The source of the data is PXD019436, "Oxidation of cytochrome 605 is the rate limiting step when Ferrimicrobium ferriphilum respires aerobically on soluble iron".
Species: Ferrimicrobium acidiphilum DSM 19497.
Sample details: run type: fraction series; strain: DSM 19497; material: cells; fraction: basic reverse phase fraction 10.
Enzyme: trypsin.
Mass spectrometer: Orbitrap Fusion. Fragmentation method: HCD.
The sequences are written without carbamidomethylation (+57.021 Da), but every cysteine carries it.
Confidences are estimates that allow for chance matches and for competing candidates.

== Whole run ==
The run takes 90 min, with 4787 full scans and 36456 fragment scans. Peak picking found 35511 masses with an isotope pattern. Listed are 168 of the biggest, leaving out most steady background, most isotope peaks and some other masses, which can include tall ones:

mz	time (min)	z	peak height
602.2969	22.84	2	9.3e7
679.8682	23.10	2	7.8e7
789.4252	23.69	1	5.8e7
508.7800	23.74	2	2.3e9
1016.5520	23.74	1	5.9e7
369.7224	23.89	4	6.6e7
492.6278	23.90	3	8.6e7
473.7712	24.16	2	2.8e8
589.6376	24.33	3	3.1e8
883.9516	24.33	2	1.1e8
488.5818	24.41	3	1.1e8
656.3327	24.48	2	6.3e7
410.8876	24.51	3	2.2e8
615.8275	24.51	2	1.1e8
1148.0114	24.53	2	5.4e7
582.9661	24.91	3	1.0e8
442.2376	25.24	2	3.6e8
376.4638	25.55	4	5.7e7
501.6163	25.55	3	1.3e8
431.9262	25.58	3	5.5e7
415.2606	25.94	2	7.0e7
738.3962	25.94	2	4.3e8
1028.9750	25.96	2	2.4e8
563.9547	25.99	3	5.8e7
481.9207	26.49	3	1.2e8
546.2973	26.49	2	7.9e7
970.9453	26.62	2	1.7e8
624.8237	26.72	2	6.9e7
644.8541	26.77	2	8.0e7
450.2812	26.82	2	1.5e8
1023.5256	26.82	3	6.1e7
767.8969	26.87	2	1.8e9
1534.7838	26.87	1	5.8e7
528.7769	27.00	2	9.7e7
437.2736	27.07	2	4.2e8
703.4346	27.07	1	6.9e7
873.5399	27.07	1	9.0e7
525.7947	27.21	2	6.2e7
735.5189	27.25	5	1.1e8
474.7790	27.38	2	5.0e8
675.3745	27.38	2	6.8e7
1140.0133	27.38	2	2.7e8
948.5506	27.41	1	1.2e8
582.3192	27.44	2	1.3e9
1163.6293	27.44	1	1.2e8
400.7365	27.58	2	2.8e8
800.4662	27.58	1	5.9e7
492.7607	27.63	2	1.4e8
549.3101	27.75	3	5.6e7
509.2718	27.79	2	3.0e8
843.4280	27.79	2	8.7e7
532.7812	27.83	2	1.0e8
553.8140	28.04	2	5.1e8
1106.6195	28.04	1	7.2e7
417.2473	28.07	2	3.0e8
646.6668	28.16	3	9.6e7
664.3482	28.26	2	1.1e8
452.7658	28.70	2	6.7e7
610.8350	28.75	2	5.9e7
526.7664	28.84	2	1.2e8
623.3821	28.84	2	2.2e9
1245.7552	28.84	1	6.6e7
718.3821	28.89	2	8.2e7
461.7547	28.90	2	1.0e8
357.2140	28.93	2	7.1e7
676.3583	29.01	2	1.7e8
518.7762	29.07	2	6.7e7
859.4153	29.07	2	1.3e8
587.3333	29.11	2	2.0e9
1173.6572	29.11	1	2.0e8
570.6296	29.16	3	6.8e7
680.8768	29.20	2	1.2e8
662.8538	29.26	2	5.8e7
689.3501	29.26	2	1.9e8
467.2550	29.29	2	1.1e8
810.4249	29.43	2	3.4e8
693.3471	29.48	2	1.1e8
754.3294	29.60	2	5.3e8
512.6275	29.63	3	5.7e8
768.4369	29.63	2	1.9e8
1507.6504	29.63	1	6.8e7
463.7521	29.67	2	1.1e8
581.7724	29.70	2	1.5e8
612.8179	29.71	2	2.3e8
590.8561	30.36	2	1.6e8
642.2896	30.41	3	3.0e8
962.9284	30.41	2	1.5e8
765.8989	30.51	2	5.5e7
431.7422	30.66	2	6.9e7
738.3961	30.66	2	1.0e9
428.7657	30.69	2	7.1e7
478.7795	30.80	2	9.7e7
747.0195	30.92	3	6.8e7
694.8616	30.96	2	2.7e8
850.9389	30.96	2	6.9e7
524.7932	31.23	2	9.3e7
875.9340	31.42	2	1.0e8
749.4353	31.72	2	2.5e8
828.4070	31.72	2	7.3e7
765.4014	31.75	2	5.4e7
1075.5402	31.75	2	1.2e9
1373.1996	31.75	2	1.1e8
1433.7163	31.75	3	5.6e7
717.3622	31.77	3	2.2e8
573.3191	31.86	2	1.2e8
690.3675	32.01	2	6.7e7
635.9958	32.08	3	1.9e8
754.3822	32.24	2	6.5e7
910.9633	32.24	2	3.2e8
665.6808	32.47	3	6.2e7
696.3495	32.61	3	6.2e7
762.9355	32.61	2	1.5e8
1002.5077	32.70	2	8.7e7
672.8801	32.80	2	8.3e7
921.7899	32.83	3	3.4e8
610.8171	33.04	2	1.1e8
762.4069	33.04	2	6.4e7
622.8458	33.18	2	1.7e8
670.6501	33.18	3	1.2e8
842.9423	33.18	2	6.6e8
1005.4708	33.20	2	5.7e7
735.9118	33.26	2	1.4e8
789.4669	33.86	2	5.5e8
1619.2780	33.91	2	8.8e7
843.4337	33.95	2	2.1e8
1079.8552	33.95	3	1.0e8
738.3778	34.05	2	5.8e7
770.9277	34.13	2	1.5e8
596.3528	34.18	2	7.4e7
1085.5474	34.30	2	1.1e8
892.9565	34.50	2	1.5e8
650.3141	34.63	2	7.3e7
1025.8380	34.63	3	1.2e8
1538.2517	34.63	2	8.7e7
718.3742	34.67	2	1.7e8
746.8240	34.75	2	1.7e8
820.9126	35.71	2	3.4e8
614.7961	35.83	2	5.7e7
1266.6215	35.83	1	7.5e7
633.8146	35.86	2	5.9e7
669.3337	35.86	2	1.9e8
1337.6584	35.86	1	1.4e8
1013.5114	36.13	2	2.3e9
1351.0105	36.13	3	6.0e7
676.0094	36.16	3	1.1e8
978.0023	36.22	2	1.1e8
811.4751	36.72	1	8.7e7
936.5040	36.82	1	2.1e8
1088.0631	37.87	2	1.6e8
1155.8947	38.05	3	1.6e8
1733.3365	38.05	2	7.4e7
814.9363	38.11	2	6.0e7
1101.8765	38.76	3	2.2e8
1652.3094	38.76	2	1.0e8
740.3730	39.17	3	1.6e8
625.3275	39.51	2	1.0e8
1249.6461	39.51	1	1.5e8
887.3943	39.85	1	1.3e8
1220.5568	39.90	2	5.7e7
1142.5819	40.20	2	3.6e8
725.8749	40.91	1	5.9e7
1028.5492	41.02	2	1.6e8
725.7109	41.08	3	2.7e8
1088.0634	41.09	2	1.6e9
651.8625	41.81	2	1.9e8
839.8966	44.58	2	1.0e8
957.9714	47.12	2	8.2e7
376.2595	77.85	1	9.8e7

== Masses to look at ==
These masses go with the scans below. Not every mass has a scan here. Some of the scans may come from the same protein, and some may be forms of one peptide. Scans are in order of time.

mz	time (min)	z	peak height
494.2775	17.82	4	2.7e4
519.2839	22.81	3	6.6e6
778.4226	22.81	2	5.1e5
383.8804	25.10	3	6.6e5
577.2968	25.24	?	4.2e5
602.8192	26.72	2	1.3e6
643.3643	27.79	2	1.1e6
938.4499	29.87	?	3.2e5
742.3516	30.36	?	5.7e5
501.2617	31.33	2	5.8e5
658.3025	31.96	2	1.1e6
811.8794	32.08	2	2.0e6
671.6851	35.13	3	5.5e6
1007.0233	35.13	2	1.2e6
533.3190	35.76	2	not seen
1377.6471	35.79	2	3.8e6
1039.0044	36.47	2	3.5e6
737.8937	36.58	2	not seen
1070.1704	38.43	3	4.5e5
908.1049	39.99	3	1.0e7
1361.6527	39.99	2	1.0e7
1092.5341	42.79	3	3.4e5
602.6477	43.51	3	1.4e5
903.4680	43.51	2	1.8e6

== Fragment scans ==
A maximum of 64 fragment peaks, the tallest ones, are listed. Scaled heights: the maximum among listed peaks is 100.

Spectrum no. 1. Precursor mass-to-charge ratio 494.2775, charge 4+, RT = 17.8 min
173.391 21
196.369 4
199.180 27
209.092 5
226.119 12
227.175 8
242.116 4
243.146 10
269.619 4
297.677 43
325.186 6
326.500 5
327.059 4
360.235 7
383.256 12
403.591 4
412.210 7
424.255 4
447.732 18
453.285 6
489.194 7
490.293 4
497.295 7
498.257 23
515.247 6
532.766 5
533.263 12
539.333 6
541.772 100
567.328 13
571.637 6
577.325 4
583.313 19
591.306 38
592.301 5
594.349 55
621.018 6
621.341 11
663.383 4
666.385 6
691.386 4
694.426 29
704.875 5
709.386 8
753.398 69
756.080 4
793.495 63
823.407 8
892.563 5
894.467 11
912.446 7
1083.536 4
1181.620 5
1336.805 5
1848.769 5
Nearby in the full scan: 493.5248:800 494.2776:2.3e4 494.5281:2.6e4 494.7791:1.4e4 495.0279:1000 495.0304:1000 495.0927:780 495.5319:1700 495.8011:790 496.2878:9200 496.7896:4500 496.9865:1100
Ranking:
  LLNKPAGVVSTANDPHGRK (confidence 0.99)
Protein: Pseudouridine synthase (rluB, A0A0D8FSC5)
Explained peaks: a2 = 199.180; int(PAG) = 226.119; b2 = 227.175; int(NK) = 243.146; y5++ = 297.677; int(PAGV) = 325.186; y3 = 360.235; y7++ = 412.210; int(PAGVV) = 424.255; y8++ = 447.732; int(LNKP) = 453.285; b10++ = 490.293; y4 = 497.295; y9++ = 498.257; y10-H2O++ = 532.766; y10-NH3++ = 533.263; y10++ = 541.772; b12-H2O++ = 567.328; y5-NH3 = 577.325; y17+++ = 583.313; y11++ = 591.306; y5 = 594.349; y18+++ = 621.018; b7 = 694.426; y14++ = 704.875; y6 = 709.386; y15++ = 753.398; b8 = 793.495; y7 = 823.407; b9 = 892.563; y8 = 894.467; y11 = 1181.620

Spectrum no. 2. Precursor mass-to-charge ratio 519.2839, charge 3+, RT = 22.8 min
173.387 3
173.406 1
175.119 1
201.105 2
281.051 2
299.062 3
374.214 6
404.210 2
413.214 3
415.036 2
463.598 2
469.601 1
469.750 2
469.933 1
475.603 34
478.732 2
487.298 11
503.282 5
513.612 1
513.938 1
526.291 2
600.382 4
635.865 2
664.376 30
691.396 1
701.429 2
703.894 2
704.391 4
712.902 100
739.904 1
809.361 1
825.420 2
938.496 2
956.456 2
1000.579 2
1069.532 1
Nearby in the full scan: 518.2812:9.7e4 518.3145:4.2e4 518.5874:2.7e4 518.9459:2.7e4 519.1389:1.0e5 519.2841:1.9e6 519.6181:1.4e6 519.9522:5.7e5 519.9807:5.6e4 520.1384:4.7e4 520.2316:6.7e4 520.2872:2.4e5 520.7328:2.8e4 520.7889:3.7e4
Ranking:
  MPGNRPTTTILAQR (confidence 0.99)
Protein: Glucose-6-phosphate isomerase (pgi, A0A0D8FXW8)
Explained peaks: y1 = 175.119; a2 = 201.105; y3 = 374.214; y13+++ = 475.603; b9++ = 478.732; y4 = 487.298; prec-NH3+++ = 513.612; y5 = 600.382; y11++ = 635.865; y12++ = 664.376; y6 = 701.429; y13-H2O++ = 703.894; y13-NH3++ = 704.391; y13++ = 712.902; b9 = 956.456; y9 = 1000.579

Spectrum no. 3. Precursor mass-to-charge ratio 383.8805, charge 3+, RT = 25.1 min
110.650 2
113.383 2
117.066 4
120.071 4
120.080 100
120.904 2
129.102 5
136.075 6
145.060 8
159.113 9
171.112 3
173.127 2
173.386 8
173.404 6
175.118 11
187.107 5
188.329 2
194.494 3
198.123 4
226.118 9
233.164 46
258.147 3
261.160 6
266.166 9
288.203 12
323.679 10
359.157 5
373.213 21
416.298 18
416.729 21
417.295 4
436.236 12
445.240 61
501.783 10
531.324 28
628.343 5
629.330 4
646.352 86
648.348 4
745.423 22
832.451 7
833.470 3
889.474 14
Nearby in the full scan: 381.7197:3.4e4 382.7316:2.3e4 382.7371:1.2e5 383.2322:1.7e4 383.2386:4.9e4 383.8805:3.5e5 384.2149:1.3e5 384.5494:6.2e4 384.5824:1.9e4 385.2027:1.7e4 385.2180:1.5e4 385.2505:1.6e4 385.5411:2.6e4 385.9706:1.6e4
Ranking:
  FLGSVDDKLR (confidence 0.99)
Protein: L-glutamate gamma-semialdehyde dehydrogenase (rocA1, A0A0D8FXG3)
Explained peaks: int(GS-CO) = 117.066; imm. F = 120.080; int(GS) = 145.060; int(SV-CO) = 159.113; int(LG) = 171.112; y1 = 175.118; int(SV) = 187.107; a2 = 233.164; int(LGS) = 258.147; b2 = 261.160; y4++ = 266.166; y2 = 288.203; y5++ = 323.679; int(DDK) = 359.157; y6++ = 373.213; y3 = 416.298; y7++ = 416.729; y8-H2O++ = 436.236; y8++ = 445.240; y9++ = 501.783; y4 = 531.324; y5-H2O = 628.343; y5-NH3 = 629.330; y5 = 646.352; y6 = 745.423; y7 = 832.451; y8 = 889.474

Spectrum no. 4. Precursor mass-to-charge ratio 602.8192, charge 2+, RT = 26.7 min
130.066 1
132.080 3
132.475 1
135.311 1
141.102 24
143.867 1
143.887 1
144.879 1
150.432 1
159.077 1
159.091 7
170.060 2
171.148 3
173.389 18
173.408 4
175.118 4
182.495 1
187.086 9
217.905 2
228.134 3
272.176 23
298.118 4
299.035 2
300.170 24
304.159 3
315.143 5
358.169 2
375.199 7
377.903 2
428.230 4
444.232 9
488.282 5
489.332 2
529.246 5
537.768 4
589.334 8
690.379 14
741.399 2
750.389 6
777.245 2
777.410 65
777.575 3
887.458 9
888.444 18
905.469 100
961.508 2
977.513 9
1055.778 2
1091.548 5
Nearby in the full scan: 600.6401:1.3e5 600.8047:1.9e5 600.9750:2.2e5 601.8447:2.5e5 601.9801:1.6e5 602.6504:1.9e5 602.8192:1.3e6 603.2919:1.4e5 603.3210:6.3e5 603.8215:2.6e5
Ranking:
  LWQSTTLAER (confidence 0.99)
Protein: L-glutamate gamma-semialdehyde dehydrogenase (rocA1, A0A0D8FXG3)
Explained peaks: imm. W = 159.091; y1 = 175.118; a2 = 272.176; b2 = 300.170; y2 = 304.159; int(WQ) = 315.143; y3-NH3 = 358.169; y3 = 375.199; b3 = 428.230; y8-H2O++ = 444.232; y4 = 488.282; y9-NH3++ = 537.768; y5 = 589.334; y6 = 690.379; y7 = 777.410; y8-H2O = 887.458; y8-NH3 = 888.444; y8 = 905.469; y9 = 1091.548

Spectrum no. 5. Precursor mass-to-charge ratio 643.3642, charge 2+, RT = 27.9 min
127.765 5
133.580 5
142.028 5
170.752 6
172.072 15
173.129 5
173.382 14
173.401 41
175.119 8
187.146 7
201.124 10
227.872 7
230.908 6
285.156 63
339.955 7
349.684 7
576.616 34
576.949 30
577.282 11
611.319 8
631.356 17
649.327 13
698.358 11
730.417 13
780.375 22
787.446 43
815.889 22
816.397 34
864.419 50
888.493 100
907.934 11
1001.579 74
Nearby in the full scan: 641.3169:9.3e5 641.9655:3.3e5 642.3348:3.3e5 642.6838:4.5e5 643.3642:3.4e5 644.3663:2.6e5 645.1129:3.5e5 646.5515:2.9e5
Ranking:
  NGLITGVTVAGQR (confidence 0.99)
Protein: MerR family regulatory protein (FEAC_03430, A0A0D8FXU3)
Explained peaks: b2 = 172.072; int(VT-CO) = 173.129; y1 = 175.119; int(VT) = 201.124; b3 = 285.156; y6 = 631.356; y7 = 730.417; y8 = 787.446; y9 = 888.493; y10 = 1001.579

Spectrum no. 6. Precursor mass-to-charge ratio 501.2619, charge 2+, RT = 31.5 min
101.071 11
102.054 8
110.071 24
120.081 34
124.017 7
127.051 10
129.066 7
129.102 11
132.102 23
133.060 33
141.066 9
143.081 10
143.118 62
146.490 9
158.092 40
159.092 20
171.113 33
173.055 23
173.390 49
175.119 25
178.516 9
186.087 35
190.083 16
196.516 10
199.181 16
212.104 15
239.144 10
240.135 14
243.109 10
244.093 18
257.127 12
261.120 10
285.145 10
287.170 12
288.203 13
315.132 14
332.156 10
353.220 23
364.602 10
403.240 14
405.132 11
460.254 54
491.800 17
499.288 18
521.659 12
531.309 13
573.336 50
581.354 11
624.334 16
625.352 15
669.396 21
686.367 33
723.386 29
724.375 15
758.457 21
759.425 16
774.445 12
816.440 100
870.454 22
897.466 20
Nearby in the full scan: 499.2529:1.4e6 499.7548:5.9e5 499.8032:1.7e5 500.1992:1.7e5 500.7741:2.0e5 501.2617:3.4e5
Ranking:
  NAGWLGLDR (confidence 0.98)
Protein: DoxX (FEAC_16260, A0A0D8FUB3)
Explained peaks: a2 = 158.092; imm. W = 159.092; y1 = 175.119; b2 = 186.087; b3 = 243.109; y5++ = 287.170; y4 = 460.254; y5 = 573.336; y6 = 759.425; y7 = 816.440; y8-NH3 = 870.454

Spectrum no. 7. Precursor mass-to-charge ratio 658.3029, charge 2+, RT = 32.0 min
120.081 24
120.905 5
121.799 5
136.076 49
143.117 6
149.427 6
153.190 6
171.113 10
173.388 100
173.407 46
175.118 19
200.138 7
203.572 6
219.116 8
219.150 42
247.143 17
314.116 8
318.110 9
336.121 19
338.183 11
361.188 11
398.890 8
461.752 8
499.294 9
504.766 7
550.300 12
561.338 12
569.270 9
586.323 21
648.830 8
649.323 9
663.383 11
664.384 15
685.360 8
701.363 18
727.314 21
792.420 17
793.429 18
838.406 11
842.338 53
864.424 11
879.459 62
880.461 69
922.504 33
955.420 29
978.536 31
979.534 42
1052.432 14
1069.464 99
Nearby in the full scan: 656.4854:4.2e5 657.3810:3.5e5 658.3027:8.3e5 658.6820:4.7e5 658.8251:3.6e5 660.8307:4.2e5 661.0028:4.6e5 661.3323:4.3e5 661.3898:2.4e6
Ranking:
  FVNLDMEEYR (confidence 0.99)
Protein: L-glutamate gamma-semialdehyde dehydrogenase (rocA1, A0A0D8FXG3)
Explained peaks: imm. F = 120.081; imm. Y = 136.076; y1 = 175.118; a2 = 219.150; b2 = 247.143; y2 = 338.183; b3 = 361.188; y5 = 727.314; y6 = 842.338; y7 = 955.420; y8-NH3 = 1052.432; y8 = 1069.464
Apparently also in the isolation window: STM[+15.9949]VSEIFLDR, charge 2, m/z 657.32; its peaks: b3 = 336.121; y4 = 550.300; y5 = 663.383; y7 = 879.459

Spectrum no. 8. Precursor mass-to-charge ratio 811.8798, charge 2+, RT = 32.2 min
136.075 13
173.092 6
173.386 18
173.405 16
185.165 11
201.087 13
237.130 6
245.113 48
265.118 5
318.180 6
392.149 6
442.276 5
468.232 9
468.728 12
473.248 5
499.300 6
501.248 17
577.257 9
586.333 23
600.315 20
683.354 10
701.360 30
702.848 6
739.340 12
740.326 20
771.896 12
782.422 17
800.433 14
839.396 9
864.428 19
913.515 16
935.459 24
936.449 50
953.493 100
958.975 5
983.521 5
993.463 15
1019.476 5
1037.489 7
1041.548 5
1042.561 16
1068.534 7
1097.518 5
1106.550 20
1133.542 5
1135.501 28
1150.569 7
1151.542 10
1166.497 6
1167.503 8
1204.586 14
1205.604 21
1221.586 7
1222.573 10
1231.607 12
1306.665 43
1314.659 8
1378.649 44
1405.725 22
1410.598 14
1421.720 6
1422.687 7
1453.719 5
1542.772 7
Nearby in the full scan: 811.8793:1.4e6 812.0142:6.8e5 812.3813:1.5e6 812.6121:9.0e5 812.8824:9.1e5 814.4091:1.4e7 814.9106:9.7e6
Ranking:
  LVSNDVVHGFYM[+15.9949]PE (confidence 0.50)
Protein: Cytochrome c oxidase subunit 2 (ctaC1, A0A0D8FYN9), if the peptide is right
Explained peaks: imm. Y = 136.075; a2 = 185.165; y2 = 245.113; y3 = 392.149; b10 = 1068.534; b11 = 1231.607; b12 = 1378.649; y12 = 1410.598

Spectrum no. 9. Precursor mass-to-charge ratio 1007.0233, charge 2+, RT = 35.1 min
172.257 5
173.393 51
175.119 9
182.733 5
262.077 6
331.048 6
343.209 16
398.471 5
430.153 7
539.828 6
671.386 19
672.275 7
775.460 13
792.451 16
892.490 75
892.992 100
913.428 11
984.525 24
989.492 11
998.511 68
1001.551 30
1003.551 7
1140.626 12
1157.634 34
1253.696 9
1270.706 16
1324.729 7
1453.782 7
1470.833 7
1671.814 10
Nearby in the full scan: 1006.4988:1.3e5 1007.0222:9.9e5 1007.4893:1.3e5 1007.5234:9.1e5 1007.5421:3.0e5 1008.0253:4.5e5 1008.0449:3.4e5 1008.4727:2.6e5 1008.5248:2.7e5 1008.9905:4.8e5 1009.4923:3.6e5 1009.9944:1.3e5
Ranking:
  NDAELEALGVPEYLRPAR (confidence 0.99)
Protein: Glucose-6-phosphate isomerase (pgi, A0A0D8FXW8)
Explained peaks: y1 = 175.119; y3 = 343.209; b4 = 430.153; y12++ = 671.386; b6 = 672.275; y6 = 775.460; y14++ = 792.451; y16++ = 892.490; y16++ iso1 = 892.992; b9 = 913.428; y8-NH3 = 984.525; prec-NH3++ = 998.511; y8 = 1001.551; y10-NH3 = 1140.626; y10 = 1157.634; y11-NH3 = 1253.696; y11 = 1270.706; y12-NH3 = 1324.729; y13-NH3 = 1453.782

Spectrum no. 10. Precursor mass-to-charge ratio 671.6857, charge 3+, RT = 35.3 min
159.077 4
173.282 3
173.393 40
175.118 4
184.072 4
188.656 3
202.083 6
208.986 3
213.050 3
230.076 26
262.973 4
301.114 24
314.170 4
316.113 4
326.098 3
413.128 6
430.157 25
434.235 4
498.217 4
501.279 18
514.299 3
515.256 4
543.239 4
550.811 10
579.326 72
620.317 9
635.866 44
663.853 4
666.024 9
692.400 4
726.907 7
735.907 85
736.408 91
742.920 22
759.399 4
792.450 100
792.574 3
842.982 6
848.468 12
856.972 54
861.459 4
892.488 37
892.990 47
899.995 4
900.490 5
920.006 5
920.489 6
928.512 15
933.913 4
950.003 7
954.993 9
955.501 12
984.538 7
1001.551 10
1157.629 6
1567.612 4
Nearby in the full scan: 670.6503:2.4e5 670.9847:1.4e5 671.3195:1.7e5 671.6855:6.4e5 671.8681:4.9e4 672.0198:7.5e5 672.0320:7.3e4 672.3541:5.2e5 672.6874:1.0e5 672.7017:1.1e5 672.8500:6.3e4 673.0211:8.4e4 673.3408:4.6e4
Same neutral mass as scan 9, at another charge and at about the same time. Recurring here: scan 9's b4, y1, y8, y10, y14++ and y16++.
Ranking:
  NDAELEALGVPEYLRPAR (confidence 0.99)
Protein: Glucose-6-phosphate isomerase (pgi, A0A0D8FXW8)
Explained peaks: y1 = 175.118; a2 = 202.083; b2-NH3 = 213.050; b2 = 230.076; b3 = 301.114; int(AEL) = 314.170; int(DAE) = 316.113; b4-NH3 = 413.128; b4 = 430.157; y8++ = 501.279; b5 = 543.239; y9++ = 550.811; y10++ = 579.326; y11++ = 635.866; y13-H2O++ = 726.907; y13++ = 735.907; y13++ iso1 = 736.408; y14++ = 792.450; y15-NH3++ = 848.468; y15++ = 856.972; y16++ = 892.488; y16++ iso1 = 892.990; y17++ = 950.003; y8-NH3 = 984.538; y8 = 1001.551; y10 = 1157.629

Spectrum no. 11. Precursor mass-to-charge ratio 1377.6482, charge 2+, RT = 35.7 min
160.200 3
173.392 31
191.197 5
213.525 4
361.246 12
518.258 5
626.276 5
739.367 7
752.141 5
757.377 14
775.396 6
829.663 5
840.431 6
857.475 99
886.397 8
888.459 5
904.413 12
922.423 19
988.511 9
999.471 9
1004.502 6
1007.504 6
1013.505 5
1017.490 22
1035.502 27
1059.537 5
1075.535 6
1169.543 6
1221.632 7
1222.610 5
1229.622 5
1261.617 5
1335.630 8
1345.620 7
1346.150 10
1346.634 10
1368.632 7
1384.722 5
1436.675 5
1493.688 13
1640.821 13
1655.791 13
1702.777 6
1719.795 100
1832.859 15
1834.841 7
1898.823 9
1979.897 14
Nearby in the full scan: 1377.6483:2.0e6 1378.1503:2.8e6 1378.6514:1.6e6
Ranking:
  TTDVTGSIM[+15.9949]LPEGTEM[+15.9949]AMPGDNITIK (confidence 0.60)
  TTDVTGSIM[+15.9949]LPEGTEMAM[+15.9949]PGDNITIK (confidence 0.30)
Protein: Elongation factor Tu (tuf, A0A0D8FWX0)
Explained peaks under the best match: y3 = 361.246; b8-H2O = 757.377; b8 = 775.396; y8-NH3 = 840.431; y8 = 857.475; b9-H2O = 904.413; b9 = 922.423; y9 = 988.511; a10 = 1007.504; b10-H2O = 1017.490; b10 = 1035.502; y10 = 1059.537; y22++ = 1169.543; b12 = 1261.617; y12 = 1335.630; prec-H2O++ = 1368.632; y13 = 1436.675; y14 = 1493.688; y16-CH4SO = 1655.791; y16-NH3 = 1702.777; y16 = 1719.795; y17 = 1832.859; y18 = 1979.897

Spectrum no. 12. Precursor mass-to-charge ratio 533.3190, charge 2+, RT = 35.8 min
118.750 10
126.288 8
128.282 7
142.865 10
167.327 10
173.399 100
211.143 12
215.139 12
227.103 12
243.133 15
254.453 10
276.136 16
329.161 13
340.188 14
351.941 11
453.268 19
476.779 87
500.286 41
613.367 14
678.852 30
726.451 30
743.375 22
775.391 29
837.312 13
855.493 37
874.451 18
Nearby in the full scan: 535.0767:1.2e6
Ranking:
  LPELLPLDR (confidence 0.99)
Protein: L-threonylcarbamoyladenylate synthase (ywlC, A0A0D8FWA2)
Explained peaks: b2 = 211.143; int(EL-CO) = 215.139; int(PE) = 227.103; int(EL) = 243.133; b3 = 340.188; b4 = 453.268; y8++ = 476.779; y4 = 500.286; y5 = 613.367; y6 = 726.451; y7 = 855.493

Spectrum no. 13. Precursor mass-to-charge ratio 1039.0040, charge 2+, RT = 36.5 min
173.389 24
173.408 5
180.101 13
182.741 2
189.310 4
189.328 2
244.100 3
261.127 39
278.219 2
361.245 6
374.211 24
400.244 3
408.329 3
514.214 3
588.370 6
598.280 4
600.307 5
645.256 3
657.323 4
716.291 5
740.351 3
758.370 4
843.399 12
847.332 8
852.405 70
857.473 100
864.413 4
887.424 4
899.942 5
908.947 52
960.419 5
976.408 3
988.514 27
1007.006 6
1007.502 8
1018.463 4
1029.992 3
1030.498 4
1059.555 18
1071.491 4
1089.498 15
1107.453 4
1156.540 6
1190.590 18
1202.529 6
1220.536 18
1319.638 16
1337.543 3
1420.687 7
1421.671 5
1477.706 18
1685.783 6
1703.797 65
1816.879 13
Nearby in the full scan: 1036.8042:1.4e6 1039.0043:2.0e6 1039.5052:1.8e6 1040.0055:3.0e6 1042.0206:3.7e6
Ranking:
  IM[+15.9949]LPEGTEMAMPGDNITIK (confidence 0.99)
Protein: Elongation factor Tu (tuf, A0A0D8FWX0)
Explained peaks: b2 = 261.127; y3 = 361.245; b3 = 374.211; int(PEGTE) = 514.214; y5 = 588.370; int(PGDNIT) = 598.280; b5 = 600.307; int(PEGTEM) = 645.256; b6 = 657.323; b7 = 758.370; y16-H2O++ = 843.399; y16++ = 852.405; y8 = 857.473; b8 = 887.424; y17-H2O++ = 899.942; y17++ = 908.947; y9 = 988.514; prec-CH4SO++ = 1007.006; prec-CH4SO++ iso1 = 1007.502; b9 = 1018.463; prec-H2O++ = 1029.992; prec-NH3++ = 1030.498; y10 = 1059.555; b10-H2O = 1071.491; b10 = 1089.498; b11-CH4SO = 1156.540; y11 = 1190.590; b11-H2O = 1202.529; b11 = 1220.536; y12 = 1319.638; y13 = 1420.687; y14 = 1477.706; y16-H2O = 1685.783; y16 = 1703.797; y17 = 1816.879

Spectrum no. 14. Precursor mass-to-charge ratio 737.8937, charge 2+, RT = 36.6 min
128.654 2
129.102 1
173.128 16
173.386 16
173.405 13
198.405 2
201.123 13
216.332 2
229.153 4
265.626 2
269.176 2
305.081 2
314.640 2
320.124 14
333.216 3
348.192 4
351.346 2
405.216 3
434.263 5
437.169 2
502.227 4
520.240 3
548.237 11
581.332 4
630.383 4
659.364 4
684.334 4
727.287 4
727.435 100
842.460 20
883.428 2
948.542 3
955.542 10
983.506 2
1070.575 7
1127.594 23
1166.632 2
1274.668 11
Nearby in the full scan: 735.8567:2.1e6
Ranking:
  SFLGGFAAIDAHLR (confidence 0.50)
  SLFGGFAAIDAHLR (confidence 0.10)
Protein: Glucose-6-phosphate isomerase (pgi, A0A0D8FXW8), if the peptide is right
Explained peaks under the best match: b3 = 348.192; b4 = 405.216; y10 = 1070.575; y11 = 1127.594

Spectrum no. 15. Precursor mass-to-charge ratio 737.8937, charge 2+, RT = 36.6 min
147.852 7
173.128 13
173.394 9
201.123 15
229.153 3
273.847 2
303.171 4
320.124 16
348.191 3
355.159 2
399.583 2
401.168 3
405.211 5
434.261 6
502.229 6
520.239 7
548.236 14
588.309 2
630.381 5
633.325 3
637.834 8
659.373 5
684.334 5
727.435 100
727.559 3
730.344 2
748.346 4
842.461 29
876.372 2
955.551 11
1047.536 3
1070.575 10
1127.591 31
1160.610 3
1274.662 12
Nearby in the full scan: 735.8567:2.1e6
Ranking:
  SLFGGFAAIDAHLR (confidence 0.55)
  SFLGGFAAIDAHLR (confidence 0.05)
Explained peaks under the best match: a2 = 173.128; b2 = 201.123; b3 = 348.191; b4 = 405.211; y12++ = 637.834; y10 = 1070.575; y11 = 1127.591; y12 = 1274.662

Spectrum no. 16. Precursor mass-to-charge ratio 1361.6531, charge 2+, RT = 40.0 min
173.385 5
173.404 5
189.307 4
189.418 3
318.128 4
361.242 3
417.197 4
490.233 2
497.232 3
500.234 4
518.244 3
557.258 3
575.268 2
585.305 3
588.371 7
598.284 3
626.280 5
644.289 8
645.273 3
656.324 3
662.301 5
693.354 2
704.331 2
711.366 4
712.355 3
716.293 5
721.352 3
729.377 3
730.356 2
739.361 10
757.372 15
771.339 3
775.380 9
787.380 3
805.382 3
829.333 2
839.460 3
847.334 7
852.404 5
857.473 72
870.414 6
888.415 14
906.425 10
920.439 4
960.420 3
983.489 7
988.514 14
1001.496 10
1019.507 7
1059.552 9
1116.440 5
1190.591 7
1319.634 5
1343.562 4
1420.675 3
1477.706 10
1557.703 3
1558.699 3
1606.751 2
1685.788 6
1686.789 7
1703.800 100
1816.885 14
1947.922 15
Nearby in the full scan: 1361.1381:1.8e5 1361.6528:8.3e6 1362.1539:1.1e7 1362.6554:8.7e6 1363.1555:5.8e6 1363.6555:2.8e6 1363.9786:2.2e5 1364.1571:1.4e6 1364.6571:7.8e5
Compared with scan 13, this peptide measures about 645.30 Da heavier. Recurring here: that scan's y10, y11, y12, y13, y14, y16, y16++ and y17. Moved by the same mass: scan 13's b2 to 906.425 (b9 here), b3 to 1019.507 (b10 here).
Ranking:
  TTDVTGSIMLPEGTEMAMPGDNITIK (confidence 0.99)
Protein: Elongation factor Tu (tuf, A0A0D8FWX0)
Explained peaks: b3 = 318.128; y3 = 361.242; b4 = 417.197; int(PGDNI) = 497.232; b5-H2O = 500.234; b5 = 518.244; b6-H2O = 557.258; b6 = 575.268; y5 = 588.371; int(PGDNIT) = 598.284; b7-H2O = 644.289; b7 = 662.301; y14-H2O++ = 730.356; y14++ = 739.361; b8-H2O = 757.372; b8 = 775.380; y8-H2O = 839.460; y16++ = 852.404; y8 = 857.473; b9-H2O = 888.415; b9 = 906.425; y9 = 988.514; b10-H2O = 1001.496; b10 = 1019.507; y10 = 1059.552; y11 = 1190.591; y12 = 1319.634; y13 = 1420.675; y14 = 1477.706; y15 = 1606.751; y16-H2O = 1685.788; y16-H2O iso1 = 1686.789; y16 = 1703.800; y17 = 1816.885; y18 = 1947.922

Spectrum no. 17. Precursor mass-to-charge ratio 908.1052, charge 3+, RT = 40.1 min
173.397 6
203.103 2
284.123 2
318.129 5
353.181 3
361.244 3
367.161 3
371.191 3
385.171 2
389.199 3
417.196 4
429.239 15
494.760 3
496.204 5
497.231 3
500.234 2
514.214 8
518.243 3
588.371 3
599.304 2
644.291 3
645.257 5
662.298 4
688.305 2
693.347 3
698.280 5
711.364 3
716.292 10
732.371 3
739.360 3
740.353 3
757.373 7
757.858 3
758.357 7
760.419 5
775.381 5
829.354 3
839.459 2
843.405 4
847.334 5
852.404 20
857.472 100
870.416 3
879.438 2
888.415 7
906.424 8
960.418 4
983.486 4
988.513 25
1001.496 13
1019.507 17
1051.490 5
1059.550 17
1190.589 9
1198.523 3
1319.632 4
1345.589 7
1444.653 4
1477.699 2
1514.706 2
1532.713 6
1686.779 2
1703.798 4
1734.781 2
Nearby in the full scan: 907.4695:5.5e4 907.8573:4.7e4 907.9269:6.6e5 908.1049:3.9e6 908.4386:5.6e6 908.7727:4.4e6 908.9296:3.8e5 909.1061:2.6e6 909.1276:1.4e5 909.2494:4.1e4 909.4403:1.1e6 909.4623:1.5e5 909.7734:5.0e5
The same neutral mass as scan 16, at another charge and at about the same time. Recurring here: that scan's y9, y10, y11, y12, y14, y14++, y16 and y16++.
Ranking:
  TTDVTGSIMLPEGTEMAMPGDNITIK (confidence 0.99)
Protein: Elongation factor Tu (tuf, A0A0D8FWX0)
Explained peaks: b2 = 203.103; int(PEG) = 284.123; b3 = 318.129; y3 = 361.244; int(PEGT) = 385.171; b4 = 417.196; y8++ = 429.239; y9++ = 494.760; int(PGDNI) = 497.231; b5-H2O = 500.234; int(PEGTE) = 514.214; b5 = 518.243; y5 = 588.371; b7-H2O = 644.291; int(PEGTEM) = 645.257; b7 = 662.298; y14++ = 739.360; b8-H2O = 757.373; y7 = 760.419; b8 = 775.381; y8-H2O = 839.459; y16++ = 852.404; y8 = 857.472; b9-H2O = 888.415; b9 = 906.424; y9 = 988.513; b10-H2O = 1001.496; b10 = 1019.507; y10 = 1059.550; y11 = 1190.589; y12 = 1319.632; y14 = 1477.699; b15-H2O = 1514.706; b15 = 1532.713; y16-NH3 = 1686.779; y16 = 1703.798; b17 = 1734.781
Apparently also in the isolation window: EQIVFMGDFPLM[+15.9949]TDR, charge 2, m/z 907.93; its peaks: b3 = 371.191; y10 = 1198.523; y11 = 1345.589; y12 = 1444.653

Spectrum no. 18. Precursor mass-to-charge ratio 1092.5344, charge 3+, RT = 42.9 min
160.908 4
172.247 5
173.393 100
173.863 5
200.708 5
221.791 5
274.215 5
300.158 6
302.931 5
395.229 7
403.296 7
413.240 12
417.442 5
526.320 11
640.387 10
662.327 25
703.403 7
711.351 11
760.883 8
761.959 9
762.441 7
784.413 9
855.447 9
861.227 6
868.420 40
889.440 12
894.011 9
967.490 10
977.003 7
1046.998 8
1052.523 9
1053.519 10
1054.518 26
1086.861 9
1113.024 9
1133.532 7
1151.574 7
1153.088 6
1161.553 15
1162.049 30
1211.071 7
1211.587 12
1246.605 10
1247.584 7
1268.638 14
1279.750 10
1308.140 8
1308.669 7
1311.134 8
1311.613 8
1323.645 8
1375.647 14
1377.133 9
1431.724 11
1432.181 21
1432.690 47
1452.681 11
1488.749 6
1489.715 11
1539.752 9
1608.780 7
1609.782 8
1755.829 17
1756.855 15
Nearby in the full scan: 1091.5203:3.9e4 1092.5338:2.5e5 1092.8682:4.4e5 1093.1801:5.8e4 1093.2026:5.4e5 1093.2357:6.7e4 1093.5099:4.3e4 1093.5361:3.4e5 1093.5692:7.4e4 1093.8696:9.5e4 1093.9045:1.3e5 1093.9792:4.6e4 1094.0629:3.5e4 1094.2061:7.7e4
Ranking:
  TPTIIEEAVGGDTHVFGVEGDVYNLPFQDR (confidence 0.99)
Protein: Demethylrebeccamycin-D-glucose O-methyltransferase (rebM, A0A0D8FR46)
Explained peaks: b3 = 300.158; b4-H2O = 395.229; b4 = 413.240; b5 = 526.320; y5 = 662.327; b14++ = 711.351; b15++ = 760.883; b7 = 784.413; b8 = 855.447; y7 = 889.440; y18++ = 1046.998; y8 = 1052.523; y8 iso1 = 1053.519; prec-NH3+++ = 1086.861; y9 = 1151.574; y21++ = 1161.553; y21++ iso1 = 1162.049; y22++ = 1211.071; y23++ = 1246.605; y24++ = 1311.134; y11 = 1323.645; y25++ = 1375.647; y26++ = 1432.181; y26++ iso1 = 1432.690; y12 = 1452.681; y27++ = 1488.749; y14 = 1608.780; y14 iso1 = 1609.782; y15 = 1755.829

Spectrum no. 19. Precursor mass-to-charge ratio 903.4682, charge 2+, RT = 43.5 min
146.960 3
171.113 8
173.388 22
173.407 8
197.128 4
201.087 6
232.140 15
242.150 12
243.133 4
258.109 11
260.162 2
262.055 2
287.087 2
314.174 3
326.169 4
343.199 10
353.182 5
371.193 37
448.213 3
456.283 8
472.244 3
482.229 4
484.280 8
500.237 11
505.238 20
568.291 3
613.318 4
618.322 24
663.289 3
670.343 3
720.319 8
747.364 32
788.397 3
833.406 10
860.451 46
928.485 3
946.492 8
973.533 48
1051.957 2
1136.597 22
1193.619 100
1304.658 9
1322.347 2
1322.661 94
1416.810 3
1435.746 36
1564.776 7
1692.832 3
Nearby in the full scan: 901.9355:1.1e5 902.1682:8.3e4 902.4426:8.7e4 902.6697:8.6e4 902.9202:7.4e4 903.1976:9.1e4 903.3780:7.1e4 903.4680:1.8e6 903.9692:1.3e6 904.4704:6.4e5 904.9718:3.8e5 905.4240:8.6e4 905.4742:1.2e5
Ranking:
  IGAEIEGYLLELGTDGR (confidence 0.99)
Protein: DNA integrity scanning protein DisA (disA, A0A0D8FUP1)
Explained peaks: b2 = 171.113; int(AE) = 201.087; y2 = 232.140; b3 = 242.150; int(EI) = 243.133; int(GAE) = 258.109; int(AEI) = 314.174; a4 = 343.199; b4-H2O = 353.182; b4 = 371.193; y4 = 448.213; a5 = 456.283; b5 = 484.280; y5 = 505.238; b6 = 613.318; y6 = 618.322; b7 = 670.343; y7 = 747.364; b8 = 833.406; y8 = 860.451; b9-H2O = 928.485; b9 = 946.492; y9 = 973.533; y10 = 1136.597; y11 = 1193.619; y12-H2O = 1304.658; y12 = 1322.661; y13 = 1435.746; y14 = 1564.776

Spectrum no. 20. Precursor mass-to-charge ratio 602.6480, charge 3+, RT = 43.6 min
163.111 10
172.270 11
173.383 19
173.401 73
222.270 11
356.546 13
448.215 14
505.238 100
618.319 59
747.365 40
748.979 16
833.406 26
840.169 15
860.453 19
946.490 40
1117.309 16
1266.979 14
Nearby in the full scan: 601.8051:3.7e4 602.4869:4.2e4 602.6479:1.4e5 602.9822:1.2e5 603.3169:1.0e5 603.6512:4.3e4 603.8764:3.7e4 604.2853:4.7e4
The same neutral mass as scan 19, in a different charge state and at about the same time. Recurring here: that scan's b8, b9, y4, y5, y6, y7 and y8.
Ranking:
  IGAEIEGYLLELGTDGR (confidence 0.90)
Protein: DNA integrity scanning protein DisA (disA, A0A0D8FUP1)
Explained peaks: y4 = 448.215; y5 = 505.238; y6 = 618.319; y7 = 747.365; b8 = 833.406; y8 = 860.453; b9 = 946.490

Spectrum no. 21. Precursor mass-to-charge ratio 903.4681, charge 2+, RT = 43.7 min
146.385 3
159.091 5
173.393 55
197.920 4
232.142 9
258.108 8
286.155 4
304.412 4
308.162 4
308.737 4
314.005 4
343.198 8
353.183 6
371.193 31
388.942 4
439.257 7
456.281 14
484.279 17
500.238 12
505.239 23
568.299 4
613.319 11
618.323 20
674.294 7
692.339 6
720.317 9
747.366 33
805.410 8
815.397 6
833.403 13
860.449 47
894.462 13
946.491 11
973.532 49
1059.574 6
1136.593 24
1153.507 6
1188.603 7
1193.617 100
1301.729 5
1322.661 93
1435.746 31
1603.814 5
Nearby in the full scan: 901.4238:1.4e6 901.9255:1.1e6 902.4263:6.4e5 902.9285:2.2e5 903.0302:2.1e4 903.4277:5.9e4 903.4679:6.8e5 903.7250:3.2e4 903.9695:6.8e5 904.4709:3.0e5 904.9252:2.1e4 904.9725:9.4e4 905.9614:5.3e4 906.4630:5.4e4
The same precursor as scan 19 and at about the same time. The peaks in common include that scan's y6, y7, y8, y9, y10, y11, y12 and y13.
Ranking:
  IGAEIEGYLLELGTDGR (confidence 0.99)
Protein: DNA integrity scanning protein DisA (disA, A0A0D8FUP1)
Explained peaks: y2 = 232.142; int(GAE) = 258.108; a4 = 343.198; b4-H2O = 353.183; b4 = 371.193; a5 = 456.281; b5 = 484.279; y5 = 505.239; b6 = 613.319; y6 = 618.323; y7 = 747.366; a8 = 805.410; b8-H2O = 815.397; b8 = 833.403; y8 = 860.449; prec-H2O++ = 894.462; b9 = 946.491; y9 = 973.532; b10 = 1059.574; y10 = 1136.593; y11 = 1193.617; y12 = 1322.661; y13 = 1435.746

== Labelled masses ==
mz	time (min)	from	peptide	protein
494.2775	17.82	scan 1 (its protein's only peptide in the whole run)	LLNKPAGVVSTANDPHGRK	rluB (rests on one peptide)
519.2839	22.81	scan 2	MPGNRPTTTILAQR	pgi
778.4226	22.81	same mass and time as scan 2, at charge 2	MPGNRPTTTILAQR	pgi
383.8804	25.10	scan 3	FLGSVDDKLR	rocA1
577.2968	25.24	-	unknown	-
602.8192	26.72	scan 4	LWQSTTLAER	rocA1
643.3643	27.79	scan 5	NGLITGVTVAGQR	MerR family regulatory protein (A0A0D8FXU3)
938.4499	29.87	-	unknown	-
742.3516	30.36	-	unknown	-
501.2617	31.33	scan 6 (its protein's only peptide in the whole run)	NAGWLGLDR	DoxX (A0A0D8FUB3) (rests on one peptide)
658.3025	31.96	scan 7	FVNLDMEEYR	rocA1
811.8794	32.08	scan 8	LVSNDVVHGFYM[+15.9949]PE (only a guess)	ctaC1, if the peptide is right
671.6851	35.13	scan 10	NDAELEALGVPEYLRPAR	pgi
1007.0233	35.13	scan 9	NDAELEALGVPEYLRPAR	pgi
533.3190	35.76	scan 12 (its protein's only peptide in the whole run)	LPELLPLDR	ywlC (rests on one peptide)
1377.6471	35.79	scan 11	TTDVTGSIM[+15.9949]LPEGTEM[+15.9949]AMPGDNITIK (site uncertain)	tuf
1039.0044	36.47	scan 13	IM[+15.9949]LPEGTEMAMPGDNITIK	tuf
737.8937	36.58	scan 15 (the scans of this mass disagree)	SLFGGFAAIDAHLR (uncertain)	-
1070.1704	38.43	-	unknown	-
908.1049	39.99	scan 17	TTDVTGSIMLPEGTEMAMPGDNITIK	tuf
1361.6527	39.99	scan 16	TTDVTGSIMLPEGTEMAMPGDNITIK	tuf
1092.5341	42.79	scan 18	TPTIIEEAVGGDTHVFGVEGDVYNLPFQDR	rebM
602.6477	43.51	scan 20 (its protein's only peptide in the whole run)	IGAEIEGYLLELGTDGR	disA (rests on one peptide)
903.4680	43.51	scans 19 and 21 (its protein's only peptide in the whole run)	IGAEIEGYLLELGTDGR	disA (rests on one peptide)

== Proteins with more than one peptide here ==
- Scans 2, 9 and 10: 2 peptides of Glucose-6-phosphate isomerase (pgi, A0A0D8FXW8). These scans cover residues 441-458 and 460-473 of its 551 residues. Scan 14 may belong here too.
- Scans 3, 4 and 7: 3 peptides of L-glutamate gamma-semialdehyde dehydrogenase (rocA1, A0A0D8FXG3). These scans cover residues 220-229, 559-568 and 1079-1088 of its 1148 residues.
- Scans 11, 13, 16 and 17: 2 peptides of Elongation factor Tu (tuf, A0A0D8FWX0). These scans cover residues 336-361 of its 395 residues.